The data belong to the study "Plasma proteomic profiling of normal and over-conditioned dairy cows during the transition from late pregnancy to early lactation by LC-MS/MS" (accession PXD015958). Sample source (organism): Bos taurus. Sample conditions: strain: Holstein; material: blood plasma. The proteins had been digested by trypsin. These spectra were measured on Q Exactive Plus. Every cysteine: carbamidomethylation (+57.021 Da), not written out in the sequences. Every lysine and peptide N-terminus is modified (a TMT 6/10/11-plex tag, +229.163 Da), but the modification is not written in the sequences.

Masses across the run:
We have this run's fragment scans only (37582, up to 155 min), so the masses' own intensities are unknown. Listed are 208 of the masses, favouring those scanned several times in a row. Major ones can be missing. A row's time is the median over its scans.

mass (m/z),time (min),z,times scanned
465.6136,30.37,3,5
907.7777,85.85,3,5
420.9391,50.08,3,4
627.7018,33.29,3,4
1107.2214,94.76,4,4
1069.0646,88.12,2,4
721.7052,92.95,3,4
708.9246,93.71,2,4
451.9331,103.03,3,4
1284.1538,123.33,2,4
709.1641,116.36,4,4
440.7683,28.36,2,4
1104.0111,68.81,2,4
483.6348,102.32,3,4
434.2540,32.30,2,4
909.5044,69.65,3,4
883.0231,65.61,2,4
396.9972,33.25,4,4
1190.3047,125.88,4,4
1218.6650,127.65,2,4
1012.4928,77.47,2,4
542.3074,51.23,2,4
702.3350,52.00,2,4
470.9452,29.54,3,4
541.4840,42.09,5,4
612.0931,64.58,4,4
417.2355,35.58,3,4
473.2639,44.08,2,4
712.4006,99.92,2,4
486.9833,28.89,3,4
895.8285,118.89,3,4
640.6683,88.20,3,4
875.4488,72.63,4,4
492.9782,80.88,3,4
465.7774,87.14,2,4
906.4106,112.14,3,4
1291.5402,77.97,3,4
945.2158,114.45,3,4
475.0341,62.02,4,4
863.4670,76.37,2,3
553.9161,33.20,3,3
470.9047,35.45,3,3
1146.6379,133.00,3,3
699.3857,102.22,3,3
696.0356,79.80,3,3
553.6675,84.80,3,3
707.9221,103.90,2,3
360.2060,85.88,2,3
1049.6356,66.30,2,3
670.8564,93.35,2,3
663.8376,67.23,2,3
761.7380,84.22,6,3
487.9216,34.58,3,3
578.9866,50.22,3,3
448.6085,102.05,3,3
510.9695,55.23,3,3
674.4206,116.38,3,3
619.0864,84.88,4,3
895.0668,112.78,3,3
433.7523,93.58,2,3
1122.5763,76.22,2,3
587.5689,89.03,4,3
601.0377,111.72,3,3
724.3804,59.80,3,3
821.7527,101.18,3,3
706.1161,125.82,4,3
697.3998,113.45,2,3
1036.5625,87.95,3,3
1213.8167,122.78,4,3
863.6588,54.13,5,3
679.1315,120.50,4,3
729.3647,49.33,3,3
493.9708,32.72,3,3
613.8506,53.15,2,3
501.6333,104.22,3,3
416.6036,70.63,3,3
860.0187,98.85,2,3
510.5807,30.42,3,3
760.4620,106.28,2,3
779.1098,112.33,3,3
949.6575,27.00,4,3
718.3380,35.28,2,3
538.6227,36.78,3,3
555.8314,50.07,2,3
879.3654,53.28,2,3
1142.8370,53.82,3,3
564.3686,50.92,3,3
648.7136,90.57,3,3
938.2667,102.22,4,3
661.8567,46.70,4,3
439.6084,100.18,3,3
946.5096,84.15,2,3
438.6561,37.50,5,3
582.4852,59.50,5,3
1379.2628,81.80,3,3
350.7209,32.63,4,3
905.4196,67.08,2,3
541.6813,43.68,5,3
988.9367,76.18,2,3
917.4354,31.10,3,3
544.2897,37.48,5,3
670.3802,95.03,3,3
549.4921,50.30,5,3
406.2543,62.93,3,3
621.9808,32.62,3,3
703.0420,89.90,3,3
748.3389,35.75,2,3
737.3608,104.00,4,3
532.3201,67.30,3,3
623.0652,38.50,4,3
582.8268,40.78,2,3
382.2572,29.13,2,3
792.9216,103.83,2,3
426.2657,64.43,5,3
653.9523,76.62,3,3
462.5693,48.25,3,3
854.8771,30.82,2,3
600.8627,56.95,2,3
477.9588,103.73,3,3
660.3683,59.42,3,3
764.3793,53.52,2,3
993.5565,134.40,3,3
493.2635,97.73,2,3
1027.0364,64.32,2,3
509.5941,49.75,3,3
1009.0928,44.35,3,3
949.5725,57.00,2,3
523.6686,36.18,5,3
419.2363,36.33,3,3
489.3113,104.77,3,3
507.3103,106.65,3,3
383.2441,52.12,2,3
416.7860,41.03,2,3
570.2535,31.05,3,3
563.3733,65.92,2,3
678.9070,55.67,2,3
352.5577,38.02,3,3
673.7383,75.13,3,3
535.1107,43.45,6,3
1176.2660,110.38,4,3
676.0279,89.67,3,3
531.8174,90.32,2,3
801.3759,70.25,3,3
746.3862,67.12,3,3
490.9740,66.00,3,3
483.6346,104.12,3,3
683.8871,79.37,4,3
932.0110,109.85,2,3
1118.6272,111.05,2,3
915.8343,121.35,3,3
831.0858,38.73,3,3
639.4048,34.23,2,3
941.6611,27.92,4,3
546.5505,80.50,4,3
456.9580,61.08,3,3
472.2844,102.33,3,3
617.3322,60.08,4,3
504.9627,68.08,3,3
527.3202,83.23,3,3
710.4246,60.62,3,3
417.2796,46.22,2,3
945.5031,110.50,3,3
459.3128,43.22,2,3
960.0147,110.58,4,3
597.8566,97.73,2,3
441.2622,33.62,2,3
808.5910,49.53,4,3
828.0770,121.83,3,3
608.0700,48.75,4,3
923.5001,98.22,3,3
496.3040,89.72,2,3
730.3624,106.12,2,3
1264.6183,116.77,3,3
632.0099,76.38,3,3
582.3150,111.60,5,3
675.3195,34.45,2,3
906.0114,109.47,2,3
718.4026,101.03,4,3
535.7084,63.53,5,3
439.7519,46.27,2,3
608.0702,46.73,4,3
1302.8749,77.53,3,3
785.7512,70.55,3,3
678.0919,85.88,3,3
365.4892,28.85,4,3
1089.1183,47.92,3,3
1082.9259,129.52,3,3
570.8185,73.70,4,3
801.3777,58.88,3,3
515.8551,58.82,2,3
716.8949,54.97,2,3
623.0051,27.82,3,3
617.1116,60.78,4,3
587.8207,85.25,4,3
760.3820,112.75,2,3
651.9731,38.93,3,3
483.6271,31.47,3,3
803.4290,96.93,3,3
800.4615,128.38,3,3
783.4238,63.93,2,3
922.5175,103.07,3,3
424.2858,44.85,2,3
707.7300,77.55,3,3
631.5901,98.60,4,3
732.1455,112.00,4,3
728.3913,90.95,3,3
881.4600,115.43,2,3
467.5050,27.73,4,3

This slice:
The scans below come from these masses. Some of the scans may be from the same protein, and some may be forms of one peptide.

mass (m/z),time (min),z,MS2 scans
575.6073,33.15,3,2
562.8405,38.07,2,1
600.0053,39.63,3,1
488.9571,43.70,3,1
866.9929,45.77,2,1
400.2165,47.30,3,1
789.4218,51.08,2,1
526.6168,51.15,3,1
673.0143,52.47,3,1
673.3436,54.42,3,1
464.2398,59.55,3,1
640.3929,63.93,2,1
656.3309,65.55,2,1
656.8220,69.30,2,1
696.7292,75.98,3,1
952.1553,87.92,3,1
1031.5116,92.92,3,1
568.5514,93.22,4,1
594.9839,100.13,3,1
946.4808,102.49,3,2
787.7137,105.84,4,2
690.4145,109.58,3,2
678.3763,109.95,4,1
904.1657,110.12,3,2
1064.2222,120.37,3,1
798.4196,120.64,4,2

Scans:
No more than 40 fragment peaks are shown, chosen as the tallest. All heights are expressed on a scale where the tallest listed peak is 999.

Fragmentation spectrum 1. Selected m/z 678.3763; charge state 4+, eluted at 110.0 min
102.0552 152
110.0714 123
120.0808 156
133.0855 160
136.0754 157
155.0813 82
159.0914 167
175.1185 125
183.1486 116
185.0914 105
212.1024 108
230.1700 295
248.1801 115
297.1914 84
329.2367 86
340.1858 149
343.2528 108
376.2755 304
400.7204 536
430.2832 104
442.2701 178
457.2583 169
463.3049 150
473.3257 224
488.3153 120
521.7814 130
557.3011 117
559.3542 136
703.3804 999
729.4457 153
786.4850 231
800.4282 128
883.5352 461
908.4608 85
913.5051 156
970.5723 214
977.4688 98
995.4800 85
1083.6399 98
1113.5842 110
Fragment matches: y1 at 175.1185; y4 at 488.3153; y5 at 559.3542; y8 at 786.4850; y9 at 883.5352; y9(2+) at 442.2701; y10 at 970.5723; y11 at 1083.6399; b1 at 329.2367; b2 at 430.2832; b5 at 703.3804; b6 at 800.4282; b7 at 913.5051; b9 at 1113.5842; a3 at 473.3257; PG internal at 155.0813; SP internal at 185.0914; PGG internal at 212.1024; PLE internal at 340.1858; Imm-E at 102.0552; cleaved tag at 230.1700
Proposed peptide: VTASDPLEALGSEGALSPGGLASLLR [secure]

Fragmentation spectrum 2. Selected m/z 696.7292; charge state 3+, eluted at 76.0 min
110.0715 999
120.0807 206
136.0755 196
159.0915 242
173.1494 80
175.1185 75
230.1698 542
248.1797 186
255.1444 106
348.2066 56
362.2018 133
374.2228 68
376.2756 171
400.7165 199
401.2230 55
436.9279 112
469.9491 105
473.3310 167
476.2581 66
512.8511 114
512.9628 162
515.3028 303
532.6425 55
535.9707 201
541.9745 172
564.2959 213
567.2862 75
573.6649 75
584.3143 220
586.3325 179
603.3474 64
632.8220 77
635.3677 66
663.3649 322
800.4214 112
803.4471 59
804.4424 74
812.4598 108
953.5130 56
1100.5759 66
Fragment matches: b3 at 515.3028; b4 at 586.3325; b5(2+) at 362.2018; b7(2+) at 476.2581; b11(2+) at 812.4598; b11-H2O(2+) at 803.4471; Imm-H at 110.0715; Imm-Y at 136.0755; cleaved tag at 230.1698
Proposed peptide: VADAHLDKVESIAVY [uncertain]

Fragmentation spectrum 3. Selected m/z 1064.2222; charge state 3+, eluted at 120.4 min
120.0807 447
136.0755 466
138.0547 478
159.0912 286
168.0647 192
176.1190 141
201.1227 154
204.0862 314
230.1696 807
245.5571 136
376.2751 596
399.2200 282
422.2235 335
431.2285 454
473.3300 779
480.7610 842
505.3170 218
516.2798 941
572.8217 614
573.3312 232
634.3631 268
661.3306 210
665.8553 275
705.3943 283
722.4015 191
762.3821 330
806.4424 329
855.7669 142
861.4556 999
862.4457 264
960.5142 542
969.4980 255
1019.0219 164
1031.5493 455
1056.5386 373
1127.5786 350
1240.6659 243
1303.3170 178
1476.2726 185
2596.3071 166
Fragment matches: y1 at 376.2751; y2 at 505.3170; y3 at 634.3631; y4 at 705.3943; y5 at 806.4424; y6 at 969.4980; y7 at 1056.5386; y8 at 1127.5786; y9 at 1240.6659; b4 at 661.3306; b5 at 762.3821; b6 at 861.4556; b7 at 960.5142; b8 at 1031.5493; TV internal at 201.1227; VALD internal at 399.2200; Imm-Y at 136.0755; Imm-W at 159.0912; cleaved tag at 230.1696
Proposed peptide: STQDTVVALDALSAYWIASYTAEEK [secure]

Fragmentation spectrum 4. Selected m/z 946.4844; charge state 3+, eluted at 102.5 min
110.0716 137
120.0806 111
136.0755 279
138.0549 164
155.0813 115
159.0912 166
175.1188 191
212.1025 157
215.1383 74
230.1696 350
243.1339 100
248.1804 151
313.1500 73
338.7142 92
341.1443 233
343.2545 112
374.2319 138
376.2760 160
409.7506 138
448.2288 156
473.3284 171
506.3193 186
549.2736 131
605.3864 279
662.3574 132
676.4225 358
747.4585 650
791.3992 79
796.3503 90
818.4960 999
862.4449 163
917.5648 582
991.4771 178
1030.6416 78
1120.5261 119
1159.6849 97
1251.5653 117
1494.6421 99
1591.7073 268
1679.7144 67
Fragment matches: y1 at 175.1188; y3 at 448.2288; y4 at 549.2736; y5 at 662.3574; y6 at 791.3992; y7 at 862.4449; y8 at 991.4771; y9 at 1120.5261; y10 at 1251.5653; y13 at 1494.6421; y14 at 1591.7073; y14(2+) at 796.3503; b1 at 343.2545; b2 at 506.3193; b3 at 605.3864; b4 at 676.4225; b5 at 747.4585; b6 at 818.4960; b7 at 917.5648; b8 at 1030.6416; b9 at 1159.6849; PG internal at 155.0813; PGG internal at 212.1025; LT internal at 215.1383; IE internal at 243.1339; PGGE internal at 341.1443; Imm-Y at 136.0755; Imm-W at 159.0912; cleaved tag at 230.1696
Proposed peptide: LYVAAAVIESPGGEMEEAELTSWR [probable]

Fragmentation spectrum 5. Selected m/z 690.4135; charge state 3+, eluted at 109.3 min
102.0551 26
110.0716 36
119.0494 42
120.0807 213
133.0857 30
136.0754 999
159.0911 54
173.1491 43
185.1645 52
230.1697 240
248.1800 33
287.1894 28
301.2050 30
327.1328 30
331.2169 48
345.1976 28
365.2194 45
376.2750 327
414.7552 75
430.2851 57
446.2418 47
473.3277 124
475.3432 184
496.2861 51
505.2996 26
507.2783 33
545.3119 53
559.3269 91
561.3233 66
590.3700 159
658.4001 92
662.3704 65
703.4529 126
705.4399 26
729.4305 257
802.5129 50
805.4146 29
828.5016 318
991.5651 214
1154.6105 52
Fragment matches: y1 at 376.2750; y2 at 475.3432; y3 at 590.3700; y4 at 703.4529; b3 at 545.3119; b4 at 658.4001; b5 at 729.4305; b6 at 828.5016; b7 at 991.5651; a2 at 430.2851; YY internal at 327.1328; Imm-E at 102.0551; Imm-Y at 136.0754; cleaved tag at 230.1697
Proposed peptide: VESIAVYYLVLDVK [secure]

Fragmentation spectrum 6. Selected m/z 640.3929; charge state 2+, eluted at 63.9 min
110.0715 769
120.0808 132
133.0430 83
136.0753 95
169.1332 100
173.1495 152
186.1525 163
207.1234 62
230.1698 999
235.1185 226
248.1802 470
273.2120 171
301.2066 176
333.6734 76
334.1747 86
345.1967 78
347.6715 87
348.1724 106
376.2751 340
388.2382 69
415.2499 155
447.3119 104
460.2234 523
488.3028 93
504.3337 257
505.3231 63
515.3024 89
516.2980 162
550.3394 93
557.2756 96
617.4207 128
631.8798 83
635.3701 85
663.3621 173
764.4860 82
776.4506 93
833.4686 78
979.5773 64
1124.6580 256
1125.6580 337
Fragment matches: y1 at 376.2751; y2 at 447.3119; y3 at 504.3337; y4 at 617.4207; y5 at 764.4860; y7 at 979.5773; b1 at 301.2066; b2 at 415.2499; b3 at 516.2980; b4 at 663.3621; b5 at 776.4506; b6 at 833.4686; a1 at 273.2120; a3 at 488.3028; a4 at 635.3701; prec-NH3(2+) at 631.8798; Imm-F at 120.0808; cleaved tag at 230.1698
Proposed peptide: ANTFLGAK [probable]

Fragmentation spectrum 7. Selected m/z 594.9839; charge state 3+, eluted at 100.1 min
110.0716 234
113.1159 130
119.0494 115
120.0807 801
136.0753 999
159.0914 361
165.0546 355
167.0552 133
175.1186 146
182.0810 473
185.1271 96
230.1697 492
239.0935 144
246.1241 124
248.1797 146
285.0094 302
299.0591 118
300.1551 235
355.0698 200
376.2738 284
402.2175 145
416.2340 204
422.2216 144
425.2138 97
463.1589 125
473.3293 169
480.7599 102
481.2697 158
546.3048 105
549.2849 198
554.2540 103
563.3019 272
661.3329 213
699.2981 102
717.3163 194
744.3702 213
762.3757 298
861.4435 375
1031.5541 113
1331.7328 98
Against scan 3, this peptide measures about 1407.71 Da lighter. The peaks in common include scan 3's b4, b5, b6 and b8.
Fragment matches: y1 at 182.0810; b3 at 546.3048; b4 at 661.3329; b5 at 762.3757; b6 at 861.4435; b8 at 1031.5541; b5-H2O at 744.3702; ALD internal at 300.1551; Imm-Y at 136.0753; cleaved tag at 230.1697
Proposed peptide: STQDTVVALDALSAY [probable]

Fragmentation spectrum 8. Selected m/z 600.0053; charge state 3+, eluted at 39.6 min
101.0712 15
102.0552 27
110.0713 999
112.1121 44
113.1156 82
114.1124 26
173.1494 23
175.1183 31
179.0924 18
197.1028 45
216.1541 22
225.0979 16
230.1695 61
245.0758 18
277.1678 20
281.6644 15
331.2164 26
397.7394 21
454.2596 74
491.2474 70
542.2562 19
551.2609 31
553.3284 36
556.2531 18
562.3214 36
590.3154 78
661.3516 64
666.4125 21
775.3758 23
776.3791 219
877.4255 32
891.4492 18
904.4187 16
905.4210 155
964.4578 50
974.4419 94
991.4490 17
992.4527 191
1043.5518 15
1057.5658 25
Fragment matches: y1 at 175.1183; y7 at 891.4492; b2 at 454.2596; b3 at 553.3284; b3(2+) at 277.1678; b4 at 666.4125; b5(2+) at 397.7394; Imm-Q at 101.0712; Imm-H at 110.0713; cleaved tag at 230.1695
Proposed peptide: SHVLQLTNHQVHR [secure]

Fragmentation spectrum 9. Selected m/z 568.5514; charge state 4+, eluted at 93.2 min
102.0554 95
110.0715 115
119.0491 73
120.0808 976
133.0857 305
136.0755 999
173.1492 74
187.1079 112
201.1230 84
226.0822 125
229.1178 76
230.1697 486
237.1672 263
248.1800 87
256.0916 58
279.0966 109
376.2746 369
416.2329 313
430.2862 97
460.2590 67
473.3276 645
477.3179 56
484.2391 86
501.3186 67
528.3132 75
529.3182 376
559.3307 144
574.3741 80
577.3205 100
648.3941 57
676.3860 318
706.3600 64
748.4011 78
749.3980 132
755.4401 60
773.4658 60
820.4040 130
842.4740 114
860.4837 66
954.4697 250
Fragment matches: y1 at 376.2746; y2 at 473.3276; y2(2+) at 237.1672; y3 at 574.3741; b2 at 416.2329; b3 at 529.3182; b4 at 676.3860; b6 at 954.4697; a3 at 501.3186; a4 at 648.3941; DL-CO internal at 201.1230; DL internal at 229.1178; YD internal at 279.0966; Imm-E at 102.0554; Imm-F at 120.0808; Imm-Y at 136.0755; cleaved tag at 230.1697
Proposed peptide: ADLFYDVEASDLETPK [probable]

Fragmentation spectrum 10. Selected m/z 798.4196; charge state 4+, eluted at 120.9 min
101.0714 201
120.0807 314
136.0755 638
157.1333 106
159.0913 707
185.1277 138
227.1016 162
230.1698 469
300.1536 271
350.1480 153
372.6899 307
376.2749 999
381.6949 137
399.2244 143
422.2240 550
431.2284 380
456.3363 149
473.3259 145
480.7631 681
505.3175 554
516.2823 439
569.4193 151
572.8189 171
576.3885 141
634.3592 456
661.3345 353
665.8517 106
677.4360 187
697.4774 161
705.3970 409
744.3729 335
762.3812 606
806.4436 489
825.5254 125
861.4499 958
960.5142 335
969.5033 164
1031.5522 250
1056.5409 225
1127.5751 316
Same neutral mass as scan 3, at another charge. Recurring here: that scan's y1, y2, y3, y4, y5, y6, y7 and y8.
Fragment matches: y1 at 376.2749; y2 at 505.3175; y3 at 634.3592; y4 at 705.3970; y5 at 806.4436; y6 at 969.5033; y7 at 1056.5409; y8 at 1127.5751; b4 at 661.3345; b5 at 762.3812; b6 at 861.4499; b7 at 960.5142; b8 at 1031.5522; b5-H2O at 744.3729; AL-CO internal at 157.1333; AL internal at 185.1277; ALD internal at 300.1536; YW internal at 350.1480; VALD internal at 399.2244; Imm-Q at 101.0714; Imm-Y at 136.0755; Imm-W at 159.0913; cleaved tag at 230.1698
Proposed peptide: STQDTVVALDALSAYWIASYTAEEK [secure]

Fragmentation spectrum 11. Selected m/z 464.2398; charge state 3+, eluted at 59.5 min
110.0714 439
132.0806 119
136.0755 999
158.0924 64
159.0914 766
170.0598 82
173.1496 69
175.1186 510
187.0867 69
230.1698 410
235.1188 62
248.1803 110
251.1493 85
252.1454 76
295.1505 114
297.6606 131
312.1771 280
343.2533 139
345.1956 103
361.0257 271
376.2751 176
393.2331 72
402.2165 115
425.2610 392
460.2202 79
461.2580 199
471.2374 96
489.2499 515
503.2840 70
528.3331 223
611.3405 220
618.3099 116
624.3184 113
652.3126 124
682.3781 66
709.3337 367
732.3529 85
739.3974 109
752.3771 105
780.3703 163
Fragment matches: y1 at 175.1186; y2 at 312.1771; y3 at 425.2610; y4 at 611.3405; y5 at 682.3781; y6 at 739.3974; b1 at 345.1956; b2 at 402.2165; b3 at 489.2499; b4 at 652.3126; b5 at 709.3337; b6 at 780.3703; y1-NH3 at 158.0924; y2-NH3 at 295.1505; y4-NH3(2+) at 297.6606; b3-H2O at 471.2374; a3 at 461.2580; a4 at 624.3184; a6 at 752.3771; LH internal at 251.1493; Imm-H at 110.0714; Imm-Y at 136.0755; Imm-W at 159.0914; cleaved tag at 230.1698
Proposed peptide: DGSYGAWLHR [secure]

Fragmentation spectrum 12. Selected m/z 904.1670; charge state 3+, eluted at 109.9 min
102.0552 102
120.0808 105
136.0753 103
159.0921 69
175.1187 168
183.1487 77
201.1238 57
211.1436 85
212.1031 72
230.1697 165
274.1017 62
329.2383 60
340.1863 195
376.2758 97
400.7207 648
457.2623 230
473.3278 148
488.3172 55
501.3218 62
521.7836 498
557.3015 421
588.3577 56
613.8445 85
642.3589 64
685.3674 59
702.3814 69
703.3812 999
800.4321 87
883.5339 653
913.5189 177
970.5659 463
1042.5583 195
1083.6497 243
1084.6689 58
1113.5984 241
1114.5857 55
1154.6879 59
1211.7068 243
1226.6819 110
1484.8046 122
Same neutral mass as scan 1, in a different charge state and at about the same time. Shared peaks include that scan's b6, b7, b9, y1, y4, y9, y10 and y11.
Fragment matches: y1 at 175.1187; y4 at 488.3172; y9 at 883.5339; y10 at 970.5659; y11 at 1083.6497; y12 at 1154.6879; y13 at 1211.7068; y16 at 1484.8046; b1 at 329.2383; b3 at 501.3218; b4 at 588.3577; b5 at 703.3812; b6 at 800.4321; b7 at 913.5189; b8 at 1042.5583; b9 at 1113.5984; b10 at 1226.6819; b5-H2O at 685.3674; a3 at 473.3278; PL-CO internal at 183.1487; LS internal at 201.1238; PL internal at 211.1436; PGG internal at 212.1031; ASD internal at 274.1017; PLE internal at 340.1863; Imm-E at 102.0552; cleaved tag at 230.1697
Proposed peptide: VTASDPLEALGSEGALSPGGLASLLR [secure]

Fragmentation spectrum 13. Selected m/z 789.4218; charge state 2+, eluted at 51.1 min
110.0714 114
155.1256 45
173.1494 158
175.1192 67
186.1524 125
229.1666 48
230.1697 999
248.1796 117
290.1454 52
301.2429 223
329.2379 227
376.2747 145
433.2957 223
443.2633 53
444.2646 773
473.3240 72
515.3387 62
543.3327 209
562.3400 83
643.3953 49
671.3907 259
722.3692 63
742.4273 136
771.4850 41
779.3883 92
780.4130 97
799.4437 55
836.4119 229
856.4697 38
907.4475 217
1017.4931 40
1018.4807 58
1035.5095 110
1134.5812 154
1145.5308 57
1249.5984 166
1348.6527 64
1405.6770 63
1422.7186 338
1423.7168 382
Fragment matches: y1 at 376.2747; y2 at 433.2957; y3 at 562.3400; y4 at 722.3692; y5 at 779.3883; y6 at 836.4119; y7 at 907.4475; y8 at 1035.5095; y9 at 1134.5812; y10 at 1249.5984; b1 at 329.2379; b2 at 444.2646; b3 at 543.3327; b4 at 671.3907; b5 at 742.4273; b6 at 799.4437; b7 at 856.4697; y8-H2O at 1017.4931; y8-NH3 at 1018.4807; a1 at 301.2429; a3 at 515.3387; a4 at 643.3953; prec-H2O(2+) at 780.4130; cleaved tag at 230.1697
Proposed peptide: VDVQAGGCEGK [secure]

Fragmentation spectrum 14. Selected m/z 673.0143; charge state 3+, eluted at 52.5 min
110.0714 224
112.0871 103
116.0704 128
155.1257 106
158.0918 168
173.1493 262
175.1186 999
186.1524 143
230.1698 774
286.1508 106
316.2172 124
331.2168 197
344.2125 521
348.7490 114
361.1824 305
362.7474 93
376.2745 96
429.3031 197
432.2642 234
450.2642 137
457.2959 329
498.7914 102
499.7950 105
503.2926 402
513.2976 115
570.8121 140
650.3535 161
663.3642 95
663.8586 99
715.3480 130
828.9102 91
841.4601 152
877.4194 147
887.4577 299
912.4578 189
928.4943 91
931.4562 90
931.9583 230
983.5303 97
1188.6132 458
Fragment matches: y1 at 175.1186; y7 at 877.4194; b2(2+) at 362.7474; b4(2+) at 513.2976; b5(2+) at 570.8121; b7(2+) at 715.3480; b9(2+) at 828.9102; y1-NH3 at 158.0918; Imm-H at 110.0714; Imm-R-NH3 at 112.0871; cleaved tag at 230.1698
Proposed peptide: KHWDDCELNVSR [secure]

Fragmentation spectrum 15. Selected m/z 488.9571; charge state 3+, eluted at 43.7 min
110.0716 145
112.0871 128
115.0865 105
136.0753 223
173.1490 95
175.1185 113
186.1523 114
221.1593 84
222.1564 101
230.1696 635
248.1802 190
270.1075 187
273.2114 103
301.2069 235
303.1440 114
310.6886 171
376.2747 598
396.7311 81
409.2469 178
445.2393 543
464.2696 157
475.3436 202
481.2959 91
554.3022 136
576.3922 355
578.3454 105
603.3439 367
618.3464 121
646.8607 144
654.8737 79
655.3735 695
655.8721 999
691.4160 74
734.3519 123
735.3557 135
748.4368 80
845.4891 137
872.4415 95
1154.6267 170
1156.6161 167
Fragment matches: y1 at 376.2747; y2 at 475.3436; y3 at 576.3922; y4 at 691.4160; y5 at 748.4368; y6 at 845.4891; b1 at 301.2069; b2 at 464.2696; b3(2+) at 310.6886; b6(2+) at 445.2393; b3-NH3 at 603.3439; b6-NH3 at 872.4415; a1 at 273.2114; PGD internal at 270.1075; Imm-R-NH3 at 112.0871; Imm-Y at 136.0753; cleaved tag at 230.1696
Proposed peptide: AYRPGDTVK [secure]

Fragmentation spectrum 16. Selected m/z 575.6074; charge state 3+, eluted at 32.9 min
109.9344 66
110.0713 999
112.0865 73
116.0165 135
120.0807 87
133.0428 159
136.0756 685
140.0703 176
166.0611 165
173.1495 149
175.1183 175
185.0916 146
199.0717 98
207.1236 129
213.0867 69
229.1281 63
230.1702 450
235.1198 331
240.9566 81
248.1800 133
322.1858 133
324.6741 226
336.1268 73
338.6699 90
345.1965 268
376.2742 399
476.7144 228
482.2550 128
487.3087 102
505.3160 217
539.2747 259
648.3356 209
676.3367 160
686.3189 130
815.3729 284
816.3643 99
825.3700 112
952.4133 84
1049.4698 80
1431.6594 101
Fragment matches: y1 at 175.1183; y2 at 322.1858; y5 at 686.3189; y6 at 815.3729; y7 at 952.4133; y7(2+) at 476.7144; y8 at 1049.4698; b1 at 345.1965; b2 at 482.2550; b3 at 539.2747; b4 at 676.3367; b4(2+) at 338.6699; a4 at 648.3356; HP-CO internal at 207.1236; HP internal at 235.1198; Imm-H at 110.0713; Imm-R-NH3 at 112.0865; Imm-F at 120.0807; Imm-Y at 136.0756; cleaved tag at 230.1702
Proposed peptide: DHGHPHESYNFR [secure]

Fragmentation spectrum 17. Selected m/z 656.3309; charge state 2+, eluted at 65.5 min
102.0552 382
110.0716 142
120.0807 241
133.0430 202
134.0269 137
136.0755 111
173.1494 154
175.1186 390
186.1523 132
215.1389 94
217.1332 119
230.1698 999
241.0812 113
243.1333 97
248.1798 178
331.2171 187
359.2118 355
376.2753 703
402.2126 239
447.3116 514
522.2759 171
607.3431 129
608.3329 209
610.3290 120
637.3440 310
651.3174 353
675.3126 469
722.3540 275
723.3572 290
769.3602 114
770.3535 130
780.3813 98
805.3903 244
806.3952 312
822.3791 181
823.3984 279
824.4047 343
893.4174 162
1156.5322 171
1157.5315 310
Fragment matches: y1 at 175.1186; y5 at 637.3440; b1 at 359.2118; b4 at 675.3126; b5 at 822.3791; b6 at 893.4174; y3-NH3 at 402.2126; a1 at 331.2171; Imm-E at 102.0552; Imm-F at 120.0807; cleaved tag at 230.1698
Proposed peptide: ENSDFAPFR [secure]

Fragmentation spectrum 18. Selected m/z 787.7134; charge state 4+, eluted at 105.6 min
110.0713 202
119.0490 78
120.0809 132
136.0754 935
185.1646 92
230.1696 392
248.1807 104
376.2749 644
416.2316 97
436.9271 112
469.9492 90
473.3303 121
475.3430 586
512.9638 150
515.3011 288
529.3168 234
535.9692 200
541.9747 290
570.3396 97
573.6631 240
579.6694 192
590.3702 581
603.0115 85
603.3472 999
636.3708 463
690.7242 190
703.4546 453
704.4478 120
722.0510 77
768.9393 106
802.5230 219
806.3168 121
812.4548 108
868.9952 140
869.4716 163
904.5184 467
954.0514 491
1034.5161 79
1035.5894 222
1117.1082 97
Compared with scan 5, this peptide measures about 1078.61 Da heavier. The peaks in common include that scan's y1, y2, y3 and y4.
Fragment matches: y1 at 376.2749; y2 at 475.3430; y3 at 590.3702; y4 at 703.4546; y5 at 802.5230; b3 at 515.3011; b8(3+) at 436.9271; b9(3+) at 469.9492; b10(2+) at 768.9393; b10(3+) at 512.9638; b11(2+) at 812.4548; b11(3+) at 541.9747; b12(2+) at 868.9952; b12(3+) at 579.6694; b13(2+) at 904.5184; b13(3+) at 603.3472; b14(2+) at 954.0514; b14(3+) at 636.3708; b15(2+) at 1035.5894; b15(3+) at 690.7242; b16(2+) at 1117.1082; Imm-H at 110.0713; Imm-Y at 136.0754; cleaved tag at 230.1696
Proposed peptide: VADAHLDKVESIAVYYLVLDVK [secure]

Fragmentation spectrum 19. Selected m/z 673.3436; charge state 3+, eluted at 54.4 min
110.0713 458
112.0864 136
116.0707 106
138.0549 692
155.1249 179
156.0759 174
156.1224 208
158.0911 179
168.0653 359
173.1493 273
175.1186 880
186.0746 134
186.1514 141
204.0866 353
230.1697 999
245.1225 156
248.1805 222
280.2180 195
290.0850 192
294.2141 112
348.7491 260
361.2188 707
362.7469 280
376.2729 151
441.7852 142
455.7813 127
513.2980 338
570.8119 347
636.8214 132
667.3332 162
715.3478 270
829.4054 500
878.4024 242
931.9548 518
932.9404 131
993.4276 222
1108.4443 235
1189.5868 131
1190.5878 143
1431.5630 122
Against scan 14, this peptide measures about 0.99 Da heavier. The peaks in common include scan 14's b2(2+), b4(2+), b5(2+), b7(2+) and y1. Moved by the same mass, divided by the ion's charge: scan 14's b9(2+) to 829.4054, y7 to 878.4024.
Fragment matches: y1 at 175.1186; y3 at 361.2188; y7 at 878.4024; y8 at 993.4276; y9 at 1108.4443; b1(2+) at 294.2141; b2(2+) at 362.7469; b3(2+) at 455.7813; b4(2+) at 513.2980; b5(2+) at 570.8119; b7(2+) at 715.3478; b9(2+) at 829.4054; y1-NH3 at 158.0911; y2-NH3 at 245.1225; prec-H2O(3+) at 667.3332; Imm-H at 110.0713; Imm-R-NH3 at 112.0864; cleaved tag at 230.1697
Proposed peptide: KHWDDCELN[Deamidated]VSR [secure]

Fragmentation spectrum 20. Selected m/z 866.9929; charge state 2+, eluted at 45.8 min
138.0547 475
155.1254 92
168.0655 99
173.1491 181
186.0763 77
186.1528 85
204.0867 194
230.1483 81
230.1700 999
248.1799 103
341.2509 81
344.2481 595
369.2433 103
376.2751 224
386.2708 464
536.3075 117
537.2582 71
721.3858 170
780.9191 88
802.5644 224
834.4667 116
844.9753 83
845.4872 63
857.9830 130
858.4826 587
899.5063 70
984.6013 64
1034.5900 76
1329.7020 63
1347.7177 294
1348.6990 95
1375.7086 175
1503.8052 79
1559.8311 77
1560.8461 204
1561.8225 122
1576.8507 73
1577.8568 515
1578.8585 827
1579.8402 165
Fragment matches: y1 at 376.2751; y2 at 536.3075; y4 at 721.3858; y5 at 834.4667; y7 at 1034.5900; y10 at 1347.7177; b1 at 386.2708; b6 at 899.5063; y10-H2O at 1329.7020; prec-H2O(2+) at 857.9830; prec-NH3(2+) at 858.4826; cleaved tag at 230.1700
Proposed peptide: RPSETVIGQCK [secure]

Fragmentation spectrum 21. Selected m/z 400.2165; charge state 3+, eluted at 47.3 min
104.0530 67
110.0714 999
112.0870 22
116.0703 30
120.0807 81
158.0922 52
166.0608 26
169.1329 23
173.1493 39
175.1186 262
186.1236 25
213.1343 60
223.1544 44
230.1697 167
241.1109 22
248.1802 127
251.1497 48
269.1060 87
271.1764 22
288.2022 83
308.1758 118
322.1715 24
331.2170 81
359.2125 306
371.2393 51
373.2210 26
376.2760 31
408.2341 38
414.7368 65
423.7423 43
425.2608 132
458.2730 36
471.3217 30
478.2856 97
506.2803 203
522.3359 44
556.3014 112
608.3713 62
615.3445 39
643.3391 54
Fragment matches: y1 at 175.1186; y2 at 288.2022; y3 at 425.2608; y3(2+) at 213.1343; y4 at 556.3014; b1 at 359.2125; b2 at 506.2803; b3 at 643.3391; b3(2+) at 322.1715; y1-NH3 at 158.0922; y2-NH3 at 271.1764; y3-NH3 at 408.2341; a1 at 331.2170; a2 at 478.2856; a3 at 615.3445; HL-CO internal at 223.1544; HM-CO internal at 241.1109; HL internal at 251.1497; HM internal at 269.1060; Imm-M at 104.0530; Imm-H at 110.0714; Imm-R-NH3 at 112.0870; Imm-F at 120.0807; cleaved tag at 230.1697
Proposed peptide: EFHMHLR [secure]

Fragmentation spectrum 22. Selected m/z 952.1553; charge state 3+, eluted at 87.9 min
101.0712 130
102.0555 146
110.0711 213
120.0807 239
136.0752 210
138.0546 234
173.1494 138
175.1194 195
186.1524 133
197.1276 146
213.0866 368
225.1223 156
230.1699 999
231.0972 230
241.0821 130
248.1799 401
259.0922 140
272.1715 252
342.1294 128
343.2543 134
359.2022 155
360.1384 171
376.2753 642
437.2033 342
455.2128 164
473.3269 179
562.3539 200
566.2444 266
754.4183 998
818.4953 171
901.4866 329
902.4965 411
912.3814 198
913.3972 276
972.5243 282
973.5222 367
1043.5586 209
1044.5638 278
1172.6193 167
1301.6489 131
Fragment matches: -
Proposed peptide: unassigned

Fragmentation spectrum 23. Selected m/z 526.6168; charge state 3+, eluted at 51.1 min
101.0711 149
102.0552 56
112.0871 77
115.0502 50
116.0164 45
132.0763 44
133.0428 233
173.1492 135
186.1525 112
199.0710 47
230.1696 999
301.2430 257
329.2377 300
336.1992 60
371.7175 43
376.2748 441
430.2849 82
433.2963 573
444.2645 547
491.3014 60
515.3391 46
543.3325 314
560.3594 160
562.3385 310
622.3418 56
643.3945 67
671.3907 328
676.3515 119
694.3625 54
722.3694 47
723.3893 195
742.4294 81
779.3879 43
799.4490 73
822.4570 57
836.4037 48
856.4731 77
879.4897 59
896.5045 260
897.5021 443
The same neutral mass as scan 13, in a different charge state and at about the same time. Recurring here: scan 13's b6, b7, y1, y2, y3, y4, y5 and y6.
Fragment matches: y1 at 376.2748; y2 at 433.2963; y3 at 562.3385; y4 at 722.3694; y5 at 779.3879; y6 at 836.4037; b1 at 329.2377; b2 at 444.2645; b3 at 543.3325; b4 at 671.3907; b5 at 742.4294; b6 at 799.4490; b7 at 856.4731; a1 at 301.2430; a3 at 515.3391; a4 at 643.3945; GG internal at 115.0502; Imm-Q at 101.0711; Imm-E at 102.0552; Imm-C(cam) at 133.0428; cleaved tag at 230.1696
Proposed peptide: VDVQAGGCEGK [secure]

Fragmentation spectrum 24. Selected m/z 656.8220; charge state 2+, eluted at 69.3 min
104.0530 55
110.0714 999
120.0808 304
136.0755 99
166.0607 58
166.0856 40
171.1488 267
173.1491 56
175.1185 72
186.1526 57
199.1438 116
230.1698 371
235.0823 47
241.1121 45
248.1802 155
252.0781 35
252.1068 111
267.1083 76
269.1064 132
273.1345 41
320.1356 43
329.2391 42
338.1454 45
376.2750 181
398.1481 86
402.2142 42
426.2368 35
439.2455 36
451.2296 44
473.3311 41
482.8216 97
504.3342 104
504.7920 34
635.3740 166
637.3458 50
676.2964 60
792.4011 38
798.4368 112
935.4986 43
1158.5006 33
Fragment matches: y1 at 175.1185; y5 at 637.3458; b4 at 676.2964; y3-NH3 at 402.2142; Imm-F at 120.0808; cleaved tag at 230.1698
Proposed peptide: EN[Deamidated]SDFAPFR [outside chance]

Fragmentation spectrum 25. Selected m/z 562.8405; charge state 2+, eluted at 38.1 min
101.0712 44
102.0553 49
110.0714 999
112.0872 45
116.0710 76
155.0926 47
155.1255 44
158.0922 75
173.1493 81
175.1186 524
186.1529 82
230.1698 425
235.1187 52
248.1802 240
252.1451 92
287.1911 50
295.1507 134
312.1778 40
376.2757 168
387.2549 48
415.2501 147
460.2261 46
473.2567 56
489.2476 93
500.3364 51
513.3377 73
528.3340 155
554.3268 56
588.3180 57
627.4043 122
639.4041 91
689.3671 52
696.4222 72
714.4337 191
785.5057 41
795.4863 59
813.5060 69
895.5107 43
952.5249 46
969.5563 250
Fragment matches: y1 at 175.1186; y2 at 312.1778; b1 at 287.1911; b2 at 415.2501; b3 at 528.3340; b4 at 627.4043; b5 at 714.4337; b6 at 813.5060; y1-NH3 at 158.0922; y2-NH3 at 295.1507; b5-H2O at 696.4222; b6-H2O at 795.4863; a2 at 387.2549; a3 at 500.3364; a6 at 785.5057; prec-NH3(2+) at 554.3268; Imm-Q at 101.0712; Imm-H at 110.0714; Imm-R-NH3 at 112.0872; cleaved tag at 230.1698
Proposed peptide: GQIVSVHR [secure]

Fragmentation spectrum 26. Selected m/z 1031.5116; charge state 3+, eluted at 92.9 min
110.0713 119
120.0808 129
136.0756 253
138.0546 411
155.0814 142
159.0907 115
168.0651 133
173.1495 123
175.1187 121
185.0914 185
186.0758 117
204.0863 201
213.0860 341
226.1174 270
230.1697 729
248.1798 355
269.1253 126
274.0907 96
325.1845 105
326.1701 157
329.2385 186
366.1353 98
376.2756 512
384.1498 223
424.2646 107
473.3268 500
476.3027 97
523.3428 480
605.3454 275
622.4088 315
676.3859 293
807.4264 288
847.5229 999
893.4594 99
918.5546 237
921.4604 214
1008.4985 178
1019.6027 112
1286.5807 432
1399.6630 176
Fragment matches: y1 at 376.2756; y2 at 523.3428; y3 at 622.4088; y5 at 847.5229; y5(2+) at 424.2646; y6 at 918.5546; y7 at 1019.6027; b1 at 329.2385; b2 at 476.3027; b3 at 605.3454; b4 at 676.3859; b5 at 807.4264; b6 at 921.4604; b7 at 1008.4985; b9 at 1286.5807; b10 at 1399.6630; PQ internal at 226.1174; PQV internal at 325.1845; Imm-F at 120.0808; Imm-Y at 136.0756; cleaved tag at 230.1697
Proposed peptide: VFEAMNSYDLGCGP[Oxidation]GGGDTAPQVFK as its M+1 isotope [probable]

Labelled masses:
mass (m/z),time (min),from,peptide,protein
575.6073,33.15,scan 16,DHGHPHESYNFR,BTHRG
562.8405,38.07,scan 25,GQIVSVHR,C4
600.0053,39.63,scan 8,SHVLQLTNHQVHR,C4
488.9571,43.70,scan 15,AYRPGDTVK,C4
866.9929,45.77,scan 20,RPSETVIGQCK,BTHRG
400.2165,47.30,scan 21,EFHMHLR,C4
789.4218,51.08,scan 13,VDVQAGGCEGK,C4
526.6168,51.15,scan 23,VDVQAGGCEGK,C4
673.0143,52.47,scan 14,KHWDDCELNVSR,BTHRG
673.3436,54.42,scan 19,KHWDDCELN[Deamidated]VSR,BTHRG
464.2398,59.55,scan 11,DGSYGAWLHR,C4
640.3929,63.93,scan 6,ANTFLGAK,C4
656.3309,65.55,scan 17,ENSDFAPFR,BTHRG
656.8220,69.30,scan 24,EN[Deamidated]SDFAPFR (only a guess),"BTHRG, if the peptide is right"
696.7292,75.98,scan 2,VADAHLDKVESIAVY (uncertain),"BTHRG, if the peptide is right"
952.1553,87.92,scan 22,unlabelled,-
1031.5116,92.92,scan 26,VFEAMNSYDLGCGP[Oxidation]GGGDTAPQVFK as its M+1 isotope,C4
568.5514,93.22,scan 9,ADLFYDVEASDLETPK,BTHRG
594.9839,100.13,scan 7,STQDTVVALDALSAY,C4
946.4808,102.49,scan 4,LYVAAAVIESPGGEMEEAELTSWR,C4
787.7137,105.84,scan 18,VADAHLDKVESIAVYYLVLDVK,BTHRG
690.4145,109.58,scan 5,VESIAVYYLVLDVK,BTHRG
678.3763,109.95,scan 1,VTASDPLEALGSEGALSPGGLASLLR,C4
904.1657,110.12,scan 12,VTASDPLEALGSEGALSPGGLASLLR,C4
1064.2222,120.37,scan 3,STQDTVVALDALSAYWIASYTAEEK,C4
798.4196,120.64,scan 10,STQDTVVALDALSAYWIASYTAEEK,C4

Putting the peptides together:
- Scans 1, 3, 4, 6, 7, 8, 10, 11, 12, 13, 15, 21, 23, 25 and 26: 12 peptides of Complement C4 (C4, P01030). These scans cover residues 337-360, 511-518, 558-568, 578-586, 622-646, 830-836, 978-1003, 1061-1070, 1172-1179, 1298-1322 and 1338-1350 of its 1741 residues.
- Scans 5, 9, 14, 16, 17, 18, 19 and 20: 7 peptides of Histidine-rich glycoprotein (BTHRG, Q9BGU1). These scans cover residues 56-77, 87-109, 171-179, 223-238 and 288-299 of its 546 residues. Scans 2 and 24 may belong here too.